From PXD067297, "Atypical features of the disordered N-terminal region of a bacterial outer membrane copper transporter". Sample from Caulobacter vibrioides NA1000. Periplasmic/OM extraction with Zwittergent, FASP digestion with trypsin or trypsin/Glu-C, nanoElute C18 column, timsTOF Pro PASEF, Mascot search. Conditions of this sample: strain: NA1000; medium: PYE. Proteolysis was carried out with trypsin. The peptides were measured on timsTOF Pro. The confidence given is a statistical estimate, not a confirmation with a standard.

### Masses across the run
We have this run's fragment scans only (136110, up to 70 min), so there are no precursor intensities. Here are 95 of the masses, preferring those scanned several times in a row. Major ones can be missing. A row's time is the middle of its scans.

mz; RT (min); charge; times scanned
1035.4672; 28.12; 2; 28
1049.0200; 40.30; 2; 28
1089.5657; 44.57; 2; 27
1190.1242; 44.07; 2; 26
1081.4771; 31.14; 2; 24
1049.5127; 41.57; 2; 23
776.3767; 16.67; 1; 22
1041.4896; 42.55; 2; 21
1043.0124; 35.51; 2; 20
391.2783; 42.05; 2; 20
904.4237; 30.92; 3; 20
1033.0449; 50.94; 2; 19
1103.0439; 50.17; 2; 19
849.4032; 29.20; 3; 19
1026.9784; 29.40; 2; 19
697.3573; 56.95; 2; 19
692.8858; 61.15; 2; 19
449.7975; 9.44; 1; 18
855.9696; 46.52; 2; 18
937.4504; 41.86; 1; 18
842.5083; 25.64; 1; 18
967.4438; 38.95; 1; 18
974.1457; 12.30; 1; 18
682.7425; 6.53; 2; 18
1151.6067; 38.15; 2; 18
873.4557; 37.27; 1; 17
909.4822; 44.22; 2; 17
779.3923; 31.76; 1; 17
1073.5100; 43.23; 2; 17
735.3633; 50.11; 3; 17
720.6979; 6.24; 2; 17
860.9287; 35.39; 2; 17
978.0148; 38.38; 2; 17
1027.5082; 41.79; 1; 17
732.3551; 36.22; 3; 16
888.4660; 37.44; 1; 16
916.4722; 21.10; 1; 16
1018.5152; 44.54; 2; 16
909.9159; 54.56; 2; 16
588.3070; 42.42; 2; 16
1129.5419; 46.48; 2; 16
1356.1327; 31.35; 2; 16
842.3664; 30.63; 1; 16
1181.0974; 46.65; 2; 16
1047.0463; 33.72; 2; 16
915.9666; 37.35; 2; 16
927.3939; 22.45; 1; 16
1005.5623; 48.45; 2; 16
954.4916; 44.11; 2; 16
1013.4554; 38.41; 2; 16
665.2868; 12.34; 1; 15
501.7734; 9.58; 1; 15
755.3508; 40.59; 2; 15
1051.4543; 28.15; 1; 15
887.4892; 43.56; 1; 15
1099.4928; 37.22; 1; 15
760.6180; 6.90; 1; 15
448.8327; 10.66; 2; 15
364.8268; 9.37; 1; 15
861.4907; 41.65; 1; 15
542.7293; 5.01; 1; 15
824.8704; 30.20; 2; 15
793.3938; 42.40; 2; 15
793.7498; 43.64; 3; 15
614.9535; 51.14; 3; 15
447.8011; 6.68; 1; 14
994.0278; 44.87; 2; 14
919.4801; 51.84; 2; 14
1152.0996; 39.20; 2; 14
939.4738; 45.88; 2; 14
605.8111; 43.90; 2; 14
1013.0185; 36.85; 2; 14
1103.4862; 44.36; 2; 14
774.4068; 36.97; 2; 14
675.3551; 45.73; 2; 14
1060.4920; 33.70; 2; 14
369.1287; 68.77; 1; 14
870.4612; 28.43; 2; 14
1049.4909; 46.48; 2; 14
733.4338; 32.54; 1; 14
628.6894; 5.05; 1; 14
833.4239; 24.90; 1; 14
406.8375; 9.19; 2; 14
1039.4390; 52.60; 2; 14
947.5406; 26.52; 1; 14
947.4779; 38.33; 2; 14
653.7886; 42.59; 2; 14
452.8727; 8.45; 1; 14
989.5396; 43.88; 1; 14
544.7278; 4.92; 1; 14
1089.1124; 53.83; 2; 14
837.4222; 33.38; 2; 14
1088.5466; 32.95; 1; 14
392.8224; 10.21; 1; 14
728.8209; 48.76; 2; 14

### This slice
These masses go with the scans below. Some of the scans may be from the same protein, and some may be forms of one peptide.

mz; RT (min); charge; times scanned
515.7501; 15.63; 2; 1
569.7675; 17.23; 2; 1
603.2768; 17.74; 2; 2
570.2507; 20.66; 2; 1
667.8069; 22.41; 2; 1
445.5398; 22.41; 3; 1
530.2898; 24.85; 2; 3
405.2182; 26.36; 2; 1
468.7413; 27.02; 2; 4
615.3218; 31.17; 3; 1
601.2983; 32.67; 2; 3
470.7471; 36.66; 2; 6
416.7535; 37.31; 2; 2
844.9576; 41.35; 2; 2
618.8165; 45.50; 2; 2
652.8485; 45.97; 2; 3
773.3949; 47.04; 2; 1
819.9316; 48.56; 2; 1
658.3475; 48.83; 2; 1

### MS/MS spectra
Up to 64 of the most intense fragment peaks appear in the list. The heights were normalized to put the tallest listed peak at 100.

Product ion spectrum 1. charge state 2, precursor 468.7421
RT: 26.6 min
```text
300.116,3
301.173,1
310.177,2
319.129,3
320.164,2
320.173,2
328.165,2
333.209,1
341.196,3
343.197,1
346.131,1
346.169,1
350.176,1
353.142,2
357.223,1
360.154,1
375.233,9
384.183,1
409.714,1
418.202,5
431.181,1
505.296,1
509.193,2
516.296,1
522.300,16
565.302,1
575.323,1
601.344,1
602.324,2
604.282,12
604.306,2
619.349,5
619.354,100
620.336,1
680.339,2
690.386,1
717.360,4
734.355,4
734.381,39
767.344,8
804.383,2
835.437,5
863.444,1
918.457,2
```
Likeliest peptide: TTDPFTVR
P(correct): 99%
Protein: Uncharacterized protein (CCNA_03557, A0A0H3CBW5)
Peak assignments: y3 375.233; y4 522.300; y5 619.354; y5^2+ 310.177; y6 734.381; y7 835.437; y3-18 357.223; y5-18 601.344; y5-17 602.324; y5-18^2+ 301.173; y6-17 717.360; b3-18 300.116; DPF internal 360.154

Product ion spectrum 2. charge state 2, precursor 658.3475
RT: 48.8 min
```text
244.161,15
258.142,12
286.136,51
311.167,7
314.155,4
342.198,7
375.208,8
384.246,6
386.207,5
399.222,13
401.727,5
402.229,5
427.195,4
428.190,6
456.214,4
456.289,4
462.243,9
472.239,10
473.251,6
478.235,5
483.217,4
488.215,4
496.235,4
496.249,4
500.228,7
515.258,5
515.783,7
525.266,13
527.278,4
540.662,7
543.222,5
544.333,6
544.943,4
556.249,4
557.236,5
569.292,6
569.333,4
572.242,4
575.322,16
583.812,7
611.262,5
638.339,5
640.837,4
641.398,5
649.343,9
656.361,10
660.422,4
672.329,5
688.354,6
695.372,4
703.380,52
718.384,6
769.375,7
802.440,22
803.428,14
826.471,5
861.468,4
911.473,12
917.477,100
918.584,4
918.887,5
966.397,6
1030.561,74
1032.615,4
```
Likeliest peptide: DGLLDVQLSMPK
P(correct): 99%
Protein: Organic hydroperoxide resistance protein (CCNA_00963, A0A0H3C6V9)
Peak assignments: y2 244.161; y3 375.208; y4 462.243; y5 575.322; y6 703.380; y7 802.440; y7^2+ 401.727; y8 917.477; y9 1030.561; y9^2+ 515.783; b3 286.136; b4 399.222; b5-18 496.235; a3 258.142; p-18^2+ 649.343

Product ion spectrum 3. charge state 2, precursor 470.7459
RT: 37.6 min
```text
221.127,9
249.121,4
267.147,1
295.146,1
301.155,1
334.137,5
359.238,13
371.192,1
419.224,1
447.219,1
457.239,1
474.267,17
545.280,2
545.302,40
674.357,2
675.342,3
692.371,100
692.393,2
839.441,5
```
Likeliest peptide: TFFADLAR
P(correct): 99%
Protein: Transcription antitermination protein NusB (nusB, B8H535)
Peak assignments: y3 359.238; y4 474.267; y5 545.302; y6 692.371; y7 839.441; b2 249.121; y4-17 457.239; y6-18 674.357; y6-17 675.342; a2 221.127; FF-28 internal 267.147; FF internal 295.146; FAD internal 334.137; ADLA internal 371.192; FADL internal 447.219

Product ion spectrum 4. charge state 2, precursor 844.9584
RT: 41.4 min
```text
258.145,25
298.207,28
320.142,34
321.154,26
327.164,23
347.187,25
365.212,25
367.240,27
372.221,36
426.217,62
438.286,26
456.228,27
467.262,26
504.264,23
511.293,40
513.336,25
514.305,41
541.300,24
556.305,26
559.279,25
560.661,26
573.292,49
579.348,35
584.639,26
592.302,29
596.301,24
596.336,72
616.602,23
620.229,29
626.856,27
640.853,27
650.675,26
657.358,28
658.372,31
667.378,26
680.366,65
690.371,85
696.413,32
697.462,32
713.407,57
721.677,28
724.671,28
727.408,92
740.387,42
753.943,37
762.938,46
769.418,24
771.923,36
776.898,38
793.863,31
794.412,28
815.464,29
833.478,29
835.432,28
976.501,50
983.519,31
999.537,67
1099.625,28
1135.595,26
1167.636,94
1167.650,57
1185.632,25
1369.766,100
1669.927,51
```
Likeliest peptide: IALAGSTVTGQVSLATAE
P(correct): 55%
Other possibilities: other (confidence 45%)
Protein: Organic hydroperoxide resistance protein (CCNA_00963, A0A0H3C6V9), if the peptide is right
Peak assignments: y3 320.142; y5 504.264; y7 690.371; y10 976.501; b3 298.207; b8 713.407; b11 999.537; b13 1185.632; b15 1369.766; y6-18 573.292; b7-18 596.336; b13-18 1167.636

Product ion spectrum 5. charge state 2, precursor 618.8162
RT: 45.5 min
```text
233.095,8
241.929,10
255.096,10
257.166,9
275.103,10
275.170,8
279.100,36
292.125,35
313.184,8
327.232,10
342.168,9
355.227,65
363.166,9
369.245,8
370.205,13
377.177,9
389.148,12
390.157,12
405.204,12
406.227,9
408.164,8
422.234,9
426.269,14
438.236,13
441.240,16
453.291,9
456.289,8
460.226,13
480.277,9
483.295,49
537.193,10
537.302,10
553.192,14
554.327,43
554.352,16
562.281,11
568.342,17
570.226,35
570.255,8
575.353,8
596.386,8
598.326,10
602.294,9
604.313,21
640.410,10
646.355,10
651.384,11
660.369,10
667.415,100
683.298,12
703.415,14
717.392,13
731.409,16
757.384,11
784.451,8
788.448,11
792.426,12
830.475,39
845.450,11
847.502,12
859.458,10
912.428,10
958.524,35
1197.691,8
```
Likeliest peptide: LAAVQALYQME
P(correct): 99%
Protein: Transcription antitermination protein NusB (nusB, B8H535)
Peak assignments: y2 279.100; y4 570.226; y5 683.298; b4 355.227; b5 483.295; b6 554.327; b7 667.415; b8 830.475; b9 958.524; y3-18 389.148; y4-17 553.192; b6-17 537.302; QAL internal 313.184; AAVQ internal 370.205

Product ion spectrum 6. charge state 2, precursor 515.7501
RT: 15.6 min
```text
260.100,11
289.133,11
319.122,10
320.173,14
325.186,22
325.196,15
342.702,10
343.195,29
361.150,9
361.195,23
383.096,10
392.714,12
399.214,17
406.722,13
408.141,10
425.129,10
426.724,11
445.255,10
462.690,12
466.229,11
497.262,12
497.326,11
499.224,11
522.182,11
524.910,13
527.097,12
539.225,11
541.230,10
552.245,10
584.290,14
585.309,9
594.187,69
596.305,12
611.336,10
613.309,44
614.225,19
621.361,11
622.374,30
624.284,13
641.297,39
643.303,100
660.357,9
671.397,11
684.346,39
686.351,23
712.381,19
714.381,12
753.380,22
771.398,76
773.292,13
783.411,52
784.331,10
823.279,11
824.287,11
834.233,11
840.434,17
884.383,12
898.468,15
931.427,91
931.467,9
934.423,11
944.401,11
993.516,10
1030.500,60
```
Likeliest peptide: VC(+57.02)KPQVAGGD
P(correct): 99%
Protein: Uncharacterized protein (CCNA_03557, A0A0H3CBW5)
Peak assignments: y4 319.122; y7 643.303; y8 771.398; y9 931.427; b5 613.309; b6 712.381; b7 783.411; b8 840.434; y8-18 753.380; p 1030.500; PQV internal 325.186

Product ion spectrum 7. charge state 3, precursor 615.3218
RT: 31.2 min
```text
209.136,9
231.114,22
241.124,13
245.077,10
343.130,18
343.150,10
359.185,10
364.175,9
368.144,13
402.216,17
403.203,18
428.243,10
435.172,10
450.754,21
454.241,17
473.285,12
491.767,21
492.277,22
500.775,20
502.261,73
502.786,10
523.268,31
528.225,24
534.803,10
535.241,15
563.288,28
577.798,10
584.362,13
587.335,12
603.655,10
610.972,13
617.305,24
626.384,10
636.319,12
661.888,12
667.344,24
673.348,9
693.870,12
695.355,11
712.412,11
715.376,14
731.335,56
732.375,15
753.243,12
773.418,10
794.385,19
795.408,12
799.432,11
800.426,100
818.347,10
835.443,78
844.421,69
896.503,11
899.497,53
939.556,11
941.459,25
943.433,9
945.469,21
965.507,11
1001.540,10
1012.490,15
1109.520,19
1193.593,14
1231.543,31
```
Likeliest peptide: ALEKPFNVTLDNPGSNK
P(correct): 90%
Protein: Uncharacterized protein (CCNA_03557, A0A0H3CBW5)
Peak assignments: y5 502.261; y7 731.335; y8 844.421; y9 945.469; b7 800.426; b8 899.497; b9^2+ 500.775; b9-18^2+ 491.767

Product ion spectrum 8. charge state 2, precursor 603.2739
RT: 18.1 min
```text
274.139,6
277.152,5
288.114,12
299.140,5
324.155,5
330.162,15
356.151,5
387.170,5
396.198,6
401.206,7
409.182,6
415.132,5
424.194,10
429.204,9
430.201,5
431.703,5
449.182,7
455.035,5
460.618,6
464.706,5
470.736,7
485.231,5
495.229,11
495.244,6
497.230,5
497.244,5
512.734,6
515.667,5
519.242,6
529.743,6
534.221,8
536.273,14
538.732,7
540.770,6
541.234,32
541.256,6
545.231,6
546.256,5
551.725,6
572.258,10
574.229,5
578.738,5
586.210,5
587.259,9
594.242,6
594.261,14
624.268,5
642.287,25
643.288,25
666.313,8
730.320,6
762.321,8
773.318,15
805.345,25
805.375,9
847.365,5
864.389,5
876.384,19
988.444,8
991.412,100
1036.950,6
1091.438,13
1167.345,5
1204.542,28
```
Likeliest peptide: LTDAYTGGHAAE
P(correct): 99%
Protein: Patatin family phospholipase domain protein (CCNA_03602, A0A0H3CCM4)
Peak assignments: y6 541.234; y7 642.287; y8 805.345; y9 876.384; y10 991.412; b3 330.162; b4 401.206; b11^2+ 529.743; y4-18 409.182; y7-18 624.268; b5-18 546.256; b10-18^2+ 485.231; p-18^2+ 594.261

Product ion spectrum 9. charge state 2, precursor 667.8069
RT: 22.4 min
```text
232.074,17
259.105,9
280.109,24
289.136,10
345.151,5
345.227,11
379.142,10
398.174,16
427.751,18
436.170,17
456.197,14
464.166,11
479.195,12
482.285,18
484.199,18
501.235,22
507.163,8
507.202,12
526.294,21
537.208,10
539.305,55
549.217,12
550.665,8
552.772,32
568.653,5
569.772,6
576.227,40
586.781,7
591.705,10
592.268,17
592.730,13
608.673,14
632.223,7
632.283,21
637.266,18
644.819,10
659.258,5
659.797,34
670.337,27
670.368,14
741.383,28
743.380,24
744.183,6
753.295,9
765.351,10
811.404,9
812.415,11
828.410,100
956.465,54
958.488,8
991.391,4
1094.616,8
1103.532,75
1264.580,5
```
Likeliest peptide: AC(+57.02)FQSAMGHVAR
P(correct): 99%
Protein: Organic hydroperoxide resistance protein (CCNA_00963, A0A0H3C6V9)
Peak assignments: y3 345.227; y4 482.285; y5 539.305; y6 670.337; y7 741.383; y8 828.410; y9 956.465; y10 1103.532; y11^2+ 632.283; b2 232.074; b3 379.142; b4 507.202; y8-17 811.404; b5-18 576.227

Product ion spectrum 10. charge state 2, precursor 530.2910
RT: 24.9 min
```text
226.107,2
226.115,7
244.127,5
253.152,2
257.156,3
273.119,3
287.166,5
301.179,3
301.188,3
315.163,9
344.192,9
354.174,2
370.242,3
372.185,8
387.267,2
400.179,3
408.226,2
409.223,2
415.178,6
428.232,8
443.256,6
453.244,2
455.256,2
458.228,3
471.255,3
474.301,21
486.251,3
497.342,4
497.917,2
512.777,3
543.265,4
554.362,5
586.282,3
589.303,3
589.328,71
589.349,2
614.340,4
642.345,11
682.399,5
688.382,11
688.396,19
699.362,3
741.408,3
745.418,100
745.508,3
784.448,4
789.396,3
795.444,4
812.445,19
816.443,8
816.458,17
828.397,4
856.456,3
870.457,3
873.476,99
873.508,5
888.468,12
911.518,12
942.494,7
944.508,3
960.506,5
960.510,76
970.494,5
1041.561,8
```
Likeliest peptide: VSGAGVDSVIR
P(correct): 99%
Protein: Transcription antitermination protein NusB (nusB, B8H535)
Peak assignments: y3 387.267; y4 474.301; y5 589.328; y6 688.396; y7 745.418; y8 816.458; y9 873.476; y10 960.510; b3 244.127; b4 315.163; b5 372.185; b6 471.255; b7 586.282; y3-17 370.242; y9-17 856.456; y9-18^2+ 428.232; y10-18 942.494; b3-18 226.115; b5-18 354.174; b6-18 453.244; a5 344.192; a6 443.256; SGAG internal 273.119

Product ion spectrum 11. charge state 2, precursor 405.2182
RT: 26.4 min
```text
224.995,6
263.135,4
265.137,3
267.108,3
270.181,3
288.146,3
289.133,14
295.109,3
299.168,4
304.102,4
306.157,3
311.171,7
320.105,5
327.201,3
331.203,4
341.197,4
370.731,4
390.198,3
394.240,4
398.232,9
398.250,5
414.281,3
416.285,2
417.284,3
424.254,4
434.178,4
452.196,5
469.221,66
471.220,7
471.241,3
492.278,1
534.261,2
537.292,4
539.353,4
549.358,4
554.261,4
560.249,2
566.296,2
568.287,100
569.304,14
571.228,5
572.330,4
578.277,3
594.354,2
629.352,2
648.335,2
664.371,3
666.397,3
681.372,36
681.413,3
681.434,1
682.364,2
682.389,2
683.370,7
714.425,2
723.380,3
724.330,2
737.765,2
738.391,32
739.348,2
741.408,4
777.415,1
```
Likeliest peptide: AGLVYMR
P(correct): 99%
Protein: Uncharacterized protein (CCNA_03557, A0A0H3CBW5)
Peak assignments: y2 306.157; y3 469.221; y4 568.287; y5 681.372; y6 738.391; y2-18 288.146; y2-17 289.133; y3-17 452.196; VY internal 263.135; GLV internal 270.181; YM internal 295.109

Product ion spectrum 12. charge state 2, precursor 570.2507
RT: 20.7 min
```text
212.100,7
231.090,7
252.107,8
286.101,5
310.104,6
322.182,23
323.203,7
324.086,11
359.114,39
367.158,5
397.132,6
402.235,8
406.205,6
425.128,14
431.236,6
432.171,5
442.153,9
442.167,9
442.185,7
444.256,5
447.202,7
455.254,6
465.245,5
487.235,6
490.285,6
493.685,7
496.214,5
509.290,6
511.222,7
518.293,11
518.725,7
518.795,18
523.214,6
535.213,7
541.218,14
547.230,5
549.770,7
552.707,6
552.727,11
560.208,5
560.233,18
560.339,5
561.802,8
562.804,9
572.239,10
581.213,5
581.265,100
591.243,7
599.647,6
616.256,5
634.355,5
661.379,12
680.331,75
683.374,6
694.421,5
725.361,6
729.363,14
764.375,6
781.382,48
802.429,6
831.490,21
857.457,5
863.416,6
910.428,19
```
Likeliest peptide: NDQ(+0.98)TVGSDFR
P(correct): 85%
Other possibilities: N(+0.98)DQTVGSDFR (confidence 10%)
Protein: Uncharacterized protein (CCNA_03557, A0A0H3CBW5)
Peak assignments, assuming the first: y2 322.182; y5 581.265; y6 680.331; y7 781.382; y8 910.428; b3 359.114; b6 616.256; y8-17^2+ 447.202; b4-18 442.153; b5-18 541.218

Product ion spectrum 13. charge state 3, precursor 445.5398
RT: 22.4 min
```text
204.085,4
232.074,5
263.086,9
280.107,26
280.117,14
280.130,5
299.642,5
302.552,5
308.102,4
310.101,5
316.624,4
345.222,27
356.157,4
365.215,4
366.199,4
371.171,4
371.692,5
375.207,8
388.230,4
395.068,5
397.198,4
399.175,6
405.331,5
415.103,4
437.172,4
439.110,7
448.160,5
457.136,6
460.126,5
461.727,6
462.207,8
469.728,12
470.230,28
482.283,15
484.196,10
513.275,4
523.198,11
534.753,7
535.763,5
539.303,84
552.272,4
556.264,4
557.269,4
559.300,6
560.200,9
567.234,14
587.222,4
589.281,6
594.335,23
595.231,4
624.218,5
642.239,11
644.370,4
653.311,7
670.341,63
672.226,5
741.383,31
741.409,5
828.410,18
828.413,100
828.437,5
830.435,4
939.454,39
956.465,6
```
The same neutral mass as scan 9, at another charge and at about the same time. Shared peaks include that scan's b2, y3, y4, y5, y6, y7, y8 and y9.
Likeliest peptide: AC(+57.02)FQSAMGHVAR
P(correct): 99%
Protein: Organic hydroperoxide resistance protein (CCNA_00963, A0A0H3C6V9)
Peak assignments: y3 345.222; y4 482.283; y5 539.303; y6 670.341; y7 741.383; y8 828.413; y9 956.465; y10^2+ 552.272; b2 232.074; y6-17 653.311; y9-17 939.454; y9-18^2+ 469.728; y9-17^2+ 470.230; C(+57.02)F internal 308.102; C(+57.02)FQS internal 523.198

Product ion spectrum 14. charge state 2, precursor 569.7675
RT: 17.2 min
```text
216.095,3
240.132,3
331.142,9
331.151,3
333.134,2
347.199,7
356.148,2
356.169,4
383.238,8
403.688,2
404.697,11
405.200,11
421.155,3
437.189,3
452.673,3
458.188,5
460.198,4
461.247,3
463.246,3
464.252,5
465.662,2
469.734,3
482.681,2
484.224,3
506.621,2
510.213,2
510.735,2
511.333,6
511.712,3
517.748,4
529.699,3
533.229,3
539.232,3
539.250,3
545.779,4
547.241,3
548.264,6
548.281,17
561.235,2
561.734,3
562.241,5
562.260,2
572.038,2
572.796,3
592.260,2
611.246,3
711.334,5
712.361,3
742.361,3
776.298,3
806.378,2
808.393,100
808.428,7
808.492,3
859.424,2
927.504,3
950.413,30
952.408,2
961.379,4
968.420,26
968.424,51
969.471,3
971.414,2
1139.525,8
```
Likeliest peptide: AVC(+57.02)PYSNATR
P(correct): 99%
Protein: Organic hydroperoxide resistance protein (CCNA_00963, A0A0H3C6V9)
Peak assignments: y3 347.199; y4 461.247; y5 548.281; y6 711.334; y6^2+ 356.169; y7 808.393; y7^2+ 404.697; y8 968.424; b3 331.142; y8-18 950.413; C(+57.02)PY internal 421.155; PYSNA internal 533.229

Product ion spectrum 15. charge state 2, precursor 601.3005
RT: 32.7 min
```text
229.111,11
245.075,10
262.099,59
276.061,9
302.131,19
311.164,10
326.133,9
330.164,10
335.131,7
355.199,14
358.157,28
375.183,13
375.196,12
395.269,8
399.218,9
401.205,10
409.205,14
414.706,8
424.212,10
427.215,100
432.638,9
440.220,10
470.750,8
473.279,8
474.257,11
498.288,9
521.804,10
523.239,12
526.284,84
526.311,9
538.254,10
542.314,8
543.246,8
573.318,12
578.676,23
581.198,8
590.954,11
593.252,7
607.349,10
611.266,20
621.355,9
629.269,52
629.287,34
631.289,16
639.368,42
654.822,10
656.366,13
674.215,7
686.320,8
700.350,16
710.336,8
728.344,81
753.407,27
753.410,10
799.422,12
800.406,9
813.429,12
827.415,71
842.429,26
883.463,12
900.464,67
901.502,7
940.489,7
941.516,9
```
Likeliest peptide: SDVPTEVVINE
P(correct): 99%
Protein: Transcription antitermination protein NusB (nusB, B8H535)
Peak assignments: y2 262.099; y3 375.183; y4 474.257; y5 573.318; y8 900.464; b3 302.131; b6 629.269; b7 728.344; b8 827.415; b9 940.489; y2-17 245.075; y3-17 358.157; b6-18 611.266; b7-18 710.336; TEV internal 330.164; VPTE internal 427.215; PTEVV internal 526.284; PTEVVI internal 639.368

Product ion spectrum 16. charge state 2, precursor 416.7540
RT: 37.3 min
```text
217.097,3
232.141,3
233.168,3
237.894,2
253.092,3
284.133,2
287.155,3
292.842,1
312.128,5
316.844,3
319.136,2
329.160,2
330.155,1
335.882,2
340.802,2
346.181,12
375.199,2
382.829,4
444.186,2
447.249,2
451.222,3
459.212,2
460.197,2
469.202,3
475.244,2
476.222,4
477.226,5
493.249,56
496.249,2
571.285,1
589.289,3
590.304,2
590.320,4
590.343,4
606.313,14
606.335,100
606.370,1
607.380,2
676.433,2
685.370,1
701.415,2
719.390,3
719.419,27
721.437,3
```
Likeliest peptide: LLLFNGR
P(correct): 99%
Protein: Ribosomal RNA small subunit methyltransferase E (CCNA_03528, A0A0H3CF65)
Peak assignments: y2 232.141; y3 346.181; y4 493.249; y5 606.335; y6 719.419; y3-17 329.160; y4-17 476.222; LFN internal 375.199

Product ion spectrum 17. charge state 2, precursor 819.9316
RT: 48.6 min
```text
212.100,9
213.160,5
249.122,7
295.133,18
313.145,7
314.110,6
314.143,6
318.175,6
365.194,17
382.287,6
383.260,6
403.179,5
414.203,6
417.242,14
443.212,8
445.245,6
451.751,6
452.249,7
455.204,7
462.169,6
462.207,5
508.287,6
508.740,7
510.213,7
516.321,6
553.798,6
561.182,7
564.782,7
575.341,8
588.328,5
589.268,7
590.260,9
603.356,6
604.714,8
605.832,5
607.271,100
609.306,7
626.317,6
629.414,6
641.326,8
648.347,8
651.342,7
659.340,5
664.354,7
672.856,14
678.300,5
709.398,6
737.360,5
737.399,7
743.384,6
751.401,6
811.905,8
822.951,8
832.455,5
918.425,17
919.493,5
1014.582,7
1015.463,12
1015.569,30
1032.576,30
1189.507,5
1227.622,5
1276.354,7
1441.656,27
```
Likeliest peptide: HNLPLSVASIPNTFE
P(correct): 99%
Protein: Patatin family phospholipase domain protein (CCNA_03602, A0A0H3CCM4)
Peak assignments: y2 295.133; y4 510.213; y5 607.271; b3 365.194; b5 575.341; b8 832.455; b9 919.493; b10 1032.576; b13^2+ 672.856; y5-18 589.268; b10-18 1014.582; b10-17 1015.569; b10-17^2+ 508.287; b13-17^2+ 664.354; b14-18^2+ 737.399; PN internal 212.100; TF internal 249.122

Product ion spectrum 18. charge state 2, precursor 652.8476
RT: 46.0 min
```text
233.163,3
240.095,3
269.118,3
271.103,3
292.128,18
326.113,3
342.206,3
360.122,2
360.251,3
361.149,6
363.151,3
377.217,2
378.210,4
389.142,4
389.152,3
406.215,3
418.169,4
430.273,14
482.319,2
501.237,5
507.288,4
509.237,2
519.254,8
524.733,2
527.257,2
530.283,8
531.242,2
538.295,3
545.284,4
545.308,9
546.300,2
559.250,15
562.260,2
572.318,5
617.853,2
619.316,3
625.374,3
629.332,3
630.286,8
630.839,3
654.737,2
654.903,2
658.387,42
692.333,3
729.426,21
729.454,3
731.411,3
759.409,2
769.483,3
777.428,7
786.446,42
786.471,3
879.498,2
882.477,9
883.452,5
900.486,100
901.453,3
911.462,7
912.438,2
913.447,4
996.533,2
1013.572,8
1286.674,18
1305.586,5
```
Likeliest peptide: SGFINGALDAIAR
P(correct): 99%
Protein: Transcription antitermination protein NusB (nusB, B8H535)
Peak assignments: y4 430.273; y5 545.308; y6 658.387; y7 729.426; y8 786.446; y9 900.486; y10 1013.572; y10^2+ 507.288; b3 292.128; b5 519.254; y9-18 882.477; y9-17 883.452; y10-17 996.533; b5-18 501.237; b6-17 559.250; b7-17 630.286

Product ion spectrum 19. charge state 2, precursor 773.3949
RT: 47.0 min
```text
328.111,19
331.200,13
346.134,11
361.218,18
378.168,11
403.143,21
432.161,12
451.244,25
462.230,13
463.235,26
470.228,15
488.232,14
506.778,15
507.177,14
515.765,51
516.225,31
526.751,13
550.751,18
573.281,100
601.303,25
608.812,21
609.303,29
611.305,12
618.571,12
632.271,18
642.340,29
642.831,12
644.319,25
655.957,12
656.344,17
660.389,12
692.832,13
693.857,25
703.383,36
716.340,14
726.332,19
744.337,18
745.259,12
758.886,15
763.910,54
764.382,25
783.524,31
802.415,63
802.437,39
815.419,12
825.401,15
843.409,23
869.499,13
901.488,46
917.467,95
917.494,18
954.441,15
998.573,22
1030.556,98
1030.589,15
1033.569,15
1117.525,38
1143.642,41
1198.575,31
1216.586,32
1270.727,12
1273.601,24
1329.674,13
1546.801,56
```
Against scan 2, this peptide measures about 230.09 Da heavier. The peaks in common include scan 2's y6, y7, y8 and y9. Moved by the same mass: scan 2's b3 to 516.225 (b5 here).
Likeliest peptide: TEDGLLDVQLSMPK
P(correct): 90%
Protein: Organic hydroperoxide resistance protein (CCNA_00963, A0A0H3C6V9)
Peak assignments: y4 462.230; y6 703.383; y7 802.437; y8 917.467; y9 1030.556; y10 1143.642; b4 403.143; b5 516.225; b7 744.337; b8 843.409; y9-18^2+ 506.778; b3-18 328.111; b6-18 611.305; b7-18 726.332; b8-18 825.401; b9-17 954.441; a5 488.232; a7 716.340; p-18^2+ 764.382

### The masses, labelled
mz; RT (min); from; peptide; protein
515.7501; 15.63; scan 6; VC(+57.02)KPQVAGGD; Uncharacterized protein (A0A0H3CBW5)
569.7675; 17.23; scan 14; AVC(+57.02)PYSNATR; Organic hydroperoxide resistance protein (A0A0H3C6V9)
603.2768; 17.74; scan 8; LTDAYTGGHAAE; Patatin family phospholipase domain protein (A0A0H3CCM4)
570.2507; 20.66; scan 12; NDQ(+0.98)TVGSDFR (site uncertain); Uncharacterized protein (A0A0H3CBW5)
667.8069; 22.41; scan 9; AC(+57.02)FQSAMGHVAR; Organic hydroperoxide resistance protein (A0A0H3C6V9)
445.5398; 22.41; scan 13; AC(+57.02)FQSAMGHVAR; Organic hydroperoxide resistance protein (A0A0H3C6V9)
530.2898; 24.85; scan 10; VSGAGVDSVIR; nusB
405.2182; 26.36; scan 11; AGLVYMR; Uncharacterized protein (A0A0H3CBW5)
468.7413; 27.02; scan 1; TTDPFTVR; Uncharacterized protein (A0A0H3CBW5)
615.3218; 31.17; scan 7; ALEKPFNVTLDNPGSNK; Uncharacterized protein (A0A0H3CBW5)
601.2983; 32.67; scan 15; SDVPTEVVINE; nusB
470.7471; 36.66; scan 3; TFFADLAR; nusB
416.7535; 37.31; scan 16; LLLFNGR; Ribosomal RNA small subunit methyltransferase E (A0A0H3CF65)
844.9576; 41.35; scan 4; IALAGSTVTGQVSLATAE (uncertain); Organic hydroperoxide resistance protein (A0A0H3C6V9), if the peptide is right
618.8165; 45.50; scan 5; LAAVQALYQME; nusB
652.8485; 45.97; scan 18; SGFINGALDAIAR; nusB
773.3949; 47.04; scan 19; TEDGLLDVQLSMPK; Organic hydroperoxide resistance protein (A0A0H3C6V9)
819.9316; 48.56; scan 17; HNLPLSVASIPNTFE; Patatin family phospholipase domain protein (A0A0H3CCM4)
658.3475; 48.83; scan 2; DGLLDVQLSMPK; Organic hydroperoxide resistance protein (A0A0H3C6V9)

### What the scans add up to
- Scans 1, 6, 7, 11 and 12: 5 peptides of Uncharacterized protein (CCNA_03557, A0A0H3CBW5). These scans cover residues 86-93, 101-110, 130-146, 186-195 and 210-216 of its 241 residues.
- Scans 2, 9, 13, 14 and 19: 4 peptides of Organic hydroperoxide resistance protein (CCNA_00963, A0A0H3C6V9). These scans cover residues 21-34, 55-66 and 117-126 of its 138 residues. Scan 4 may belong here too.
- Scans 3, 5, 10, 15 and 18: 5 peptides of Transcription antitermination protein NusB (nusB, B8H535). These scans cover residues 14-35, 57-64, 109-119 and 133-145 of its 149 residues.
- Scans 8 and 17: 2 peptides of Patatin family phospholipase domain protein (CCNA_03602, A0A0H3CCM4). These scans cover residues 133-144 and 335-349 of its 424 residues.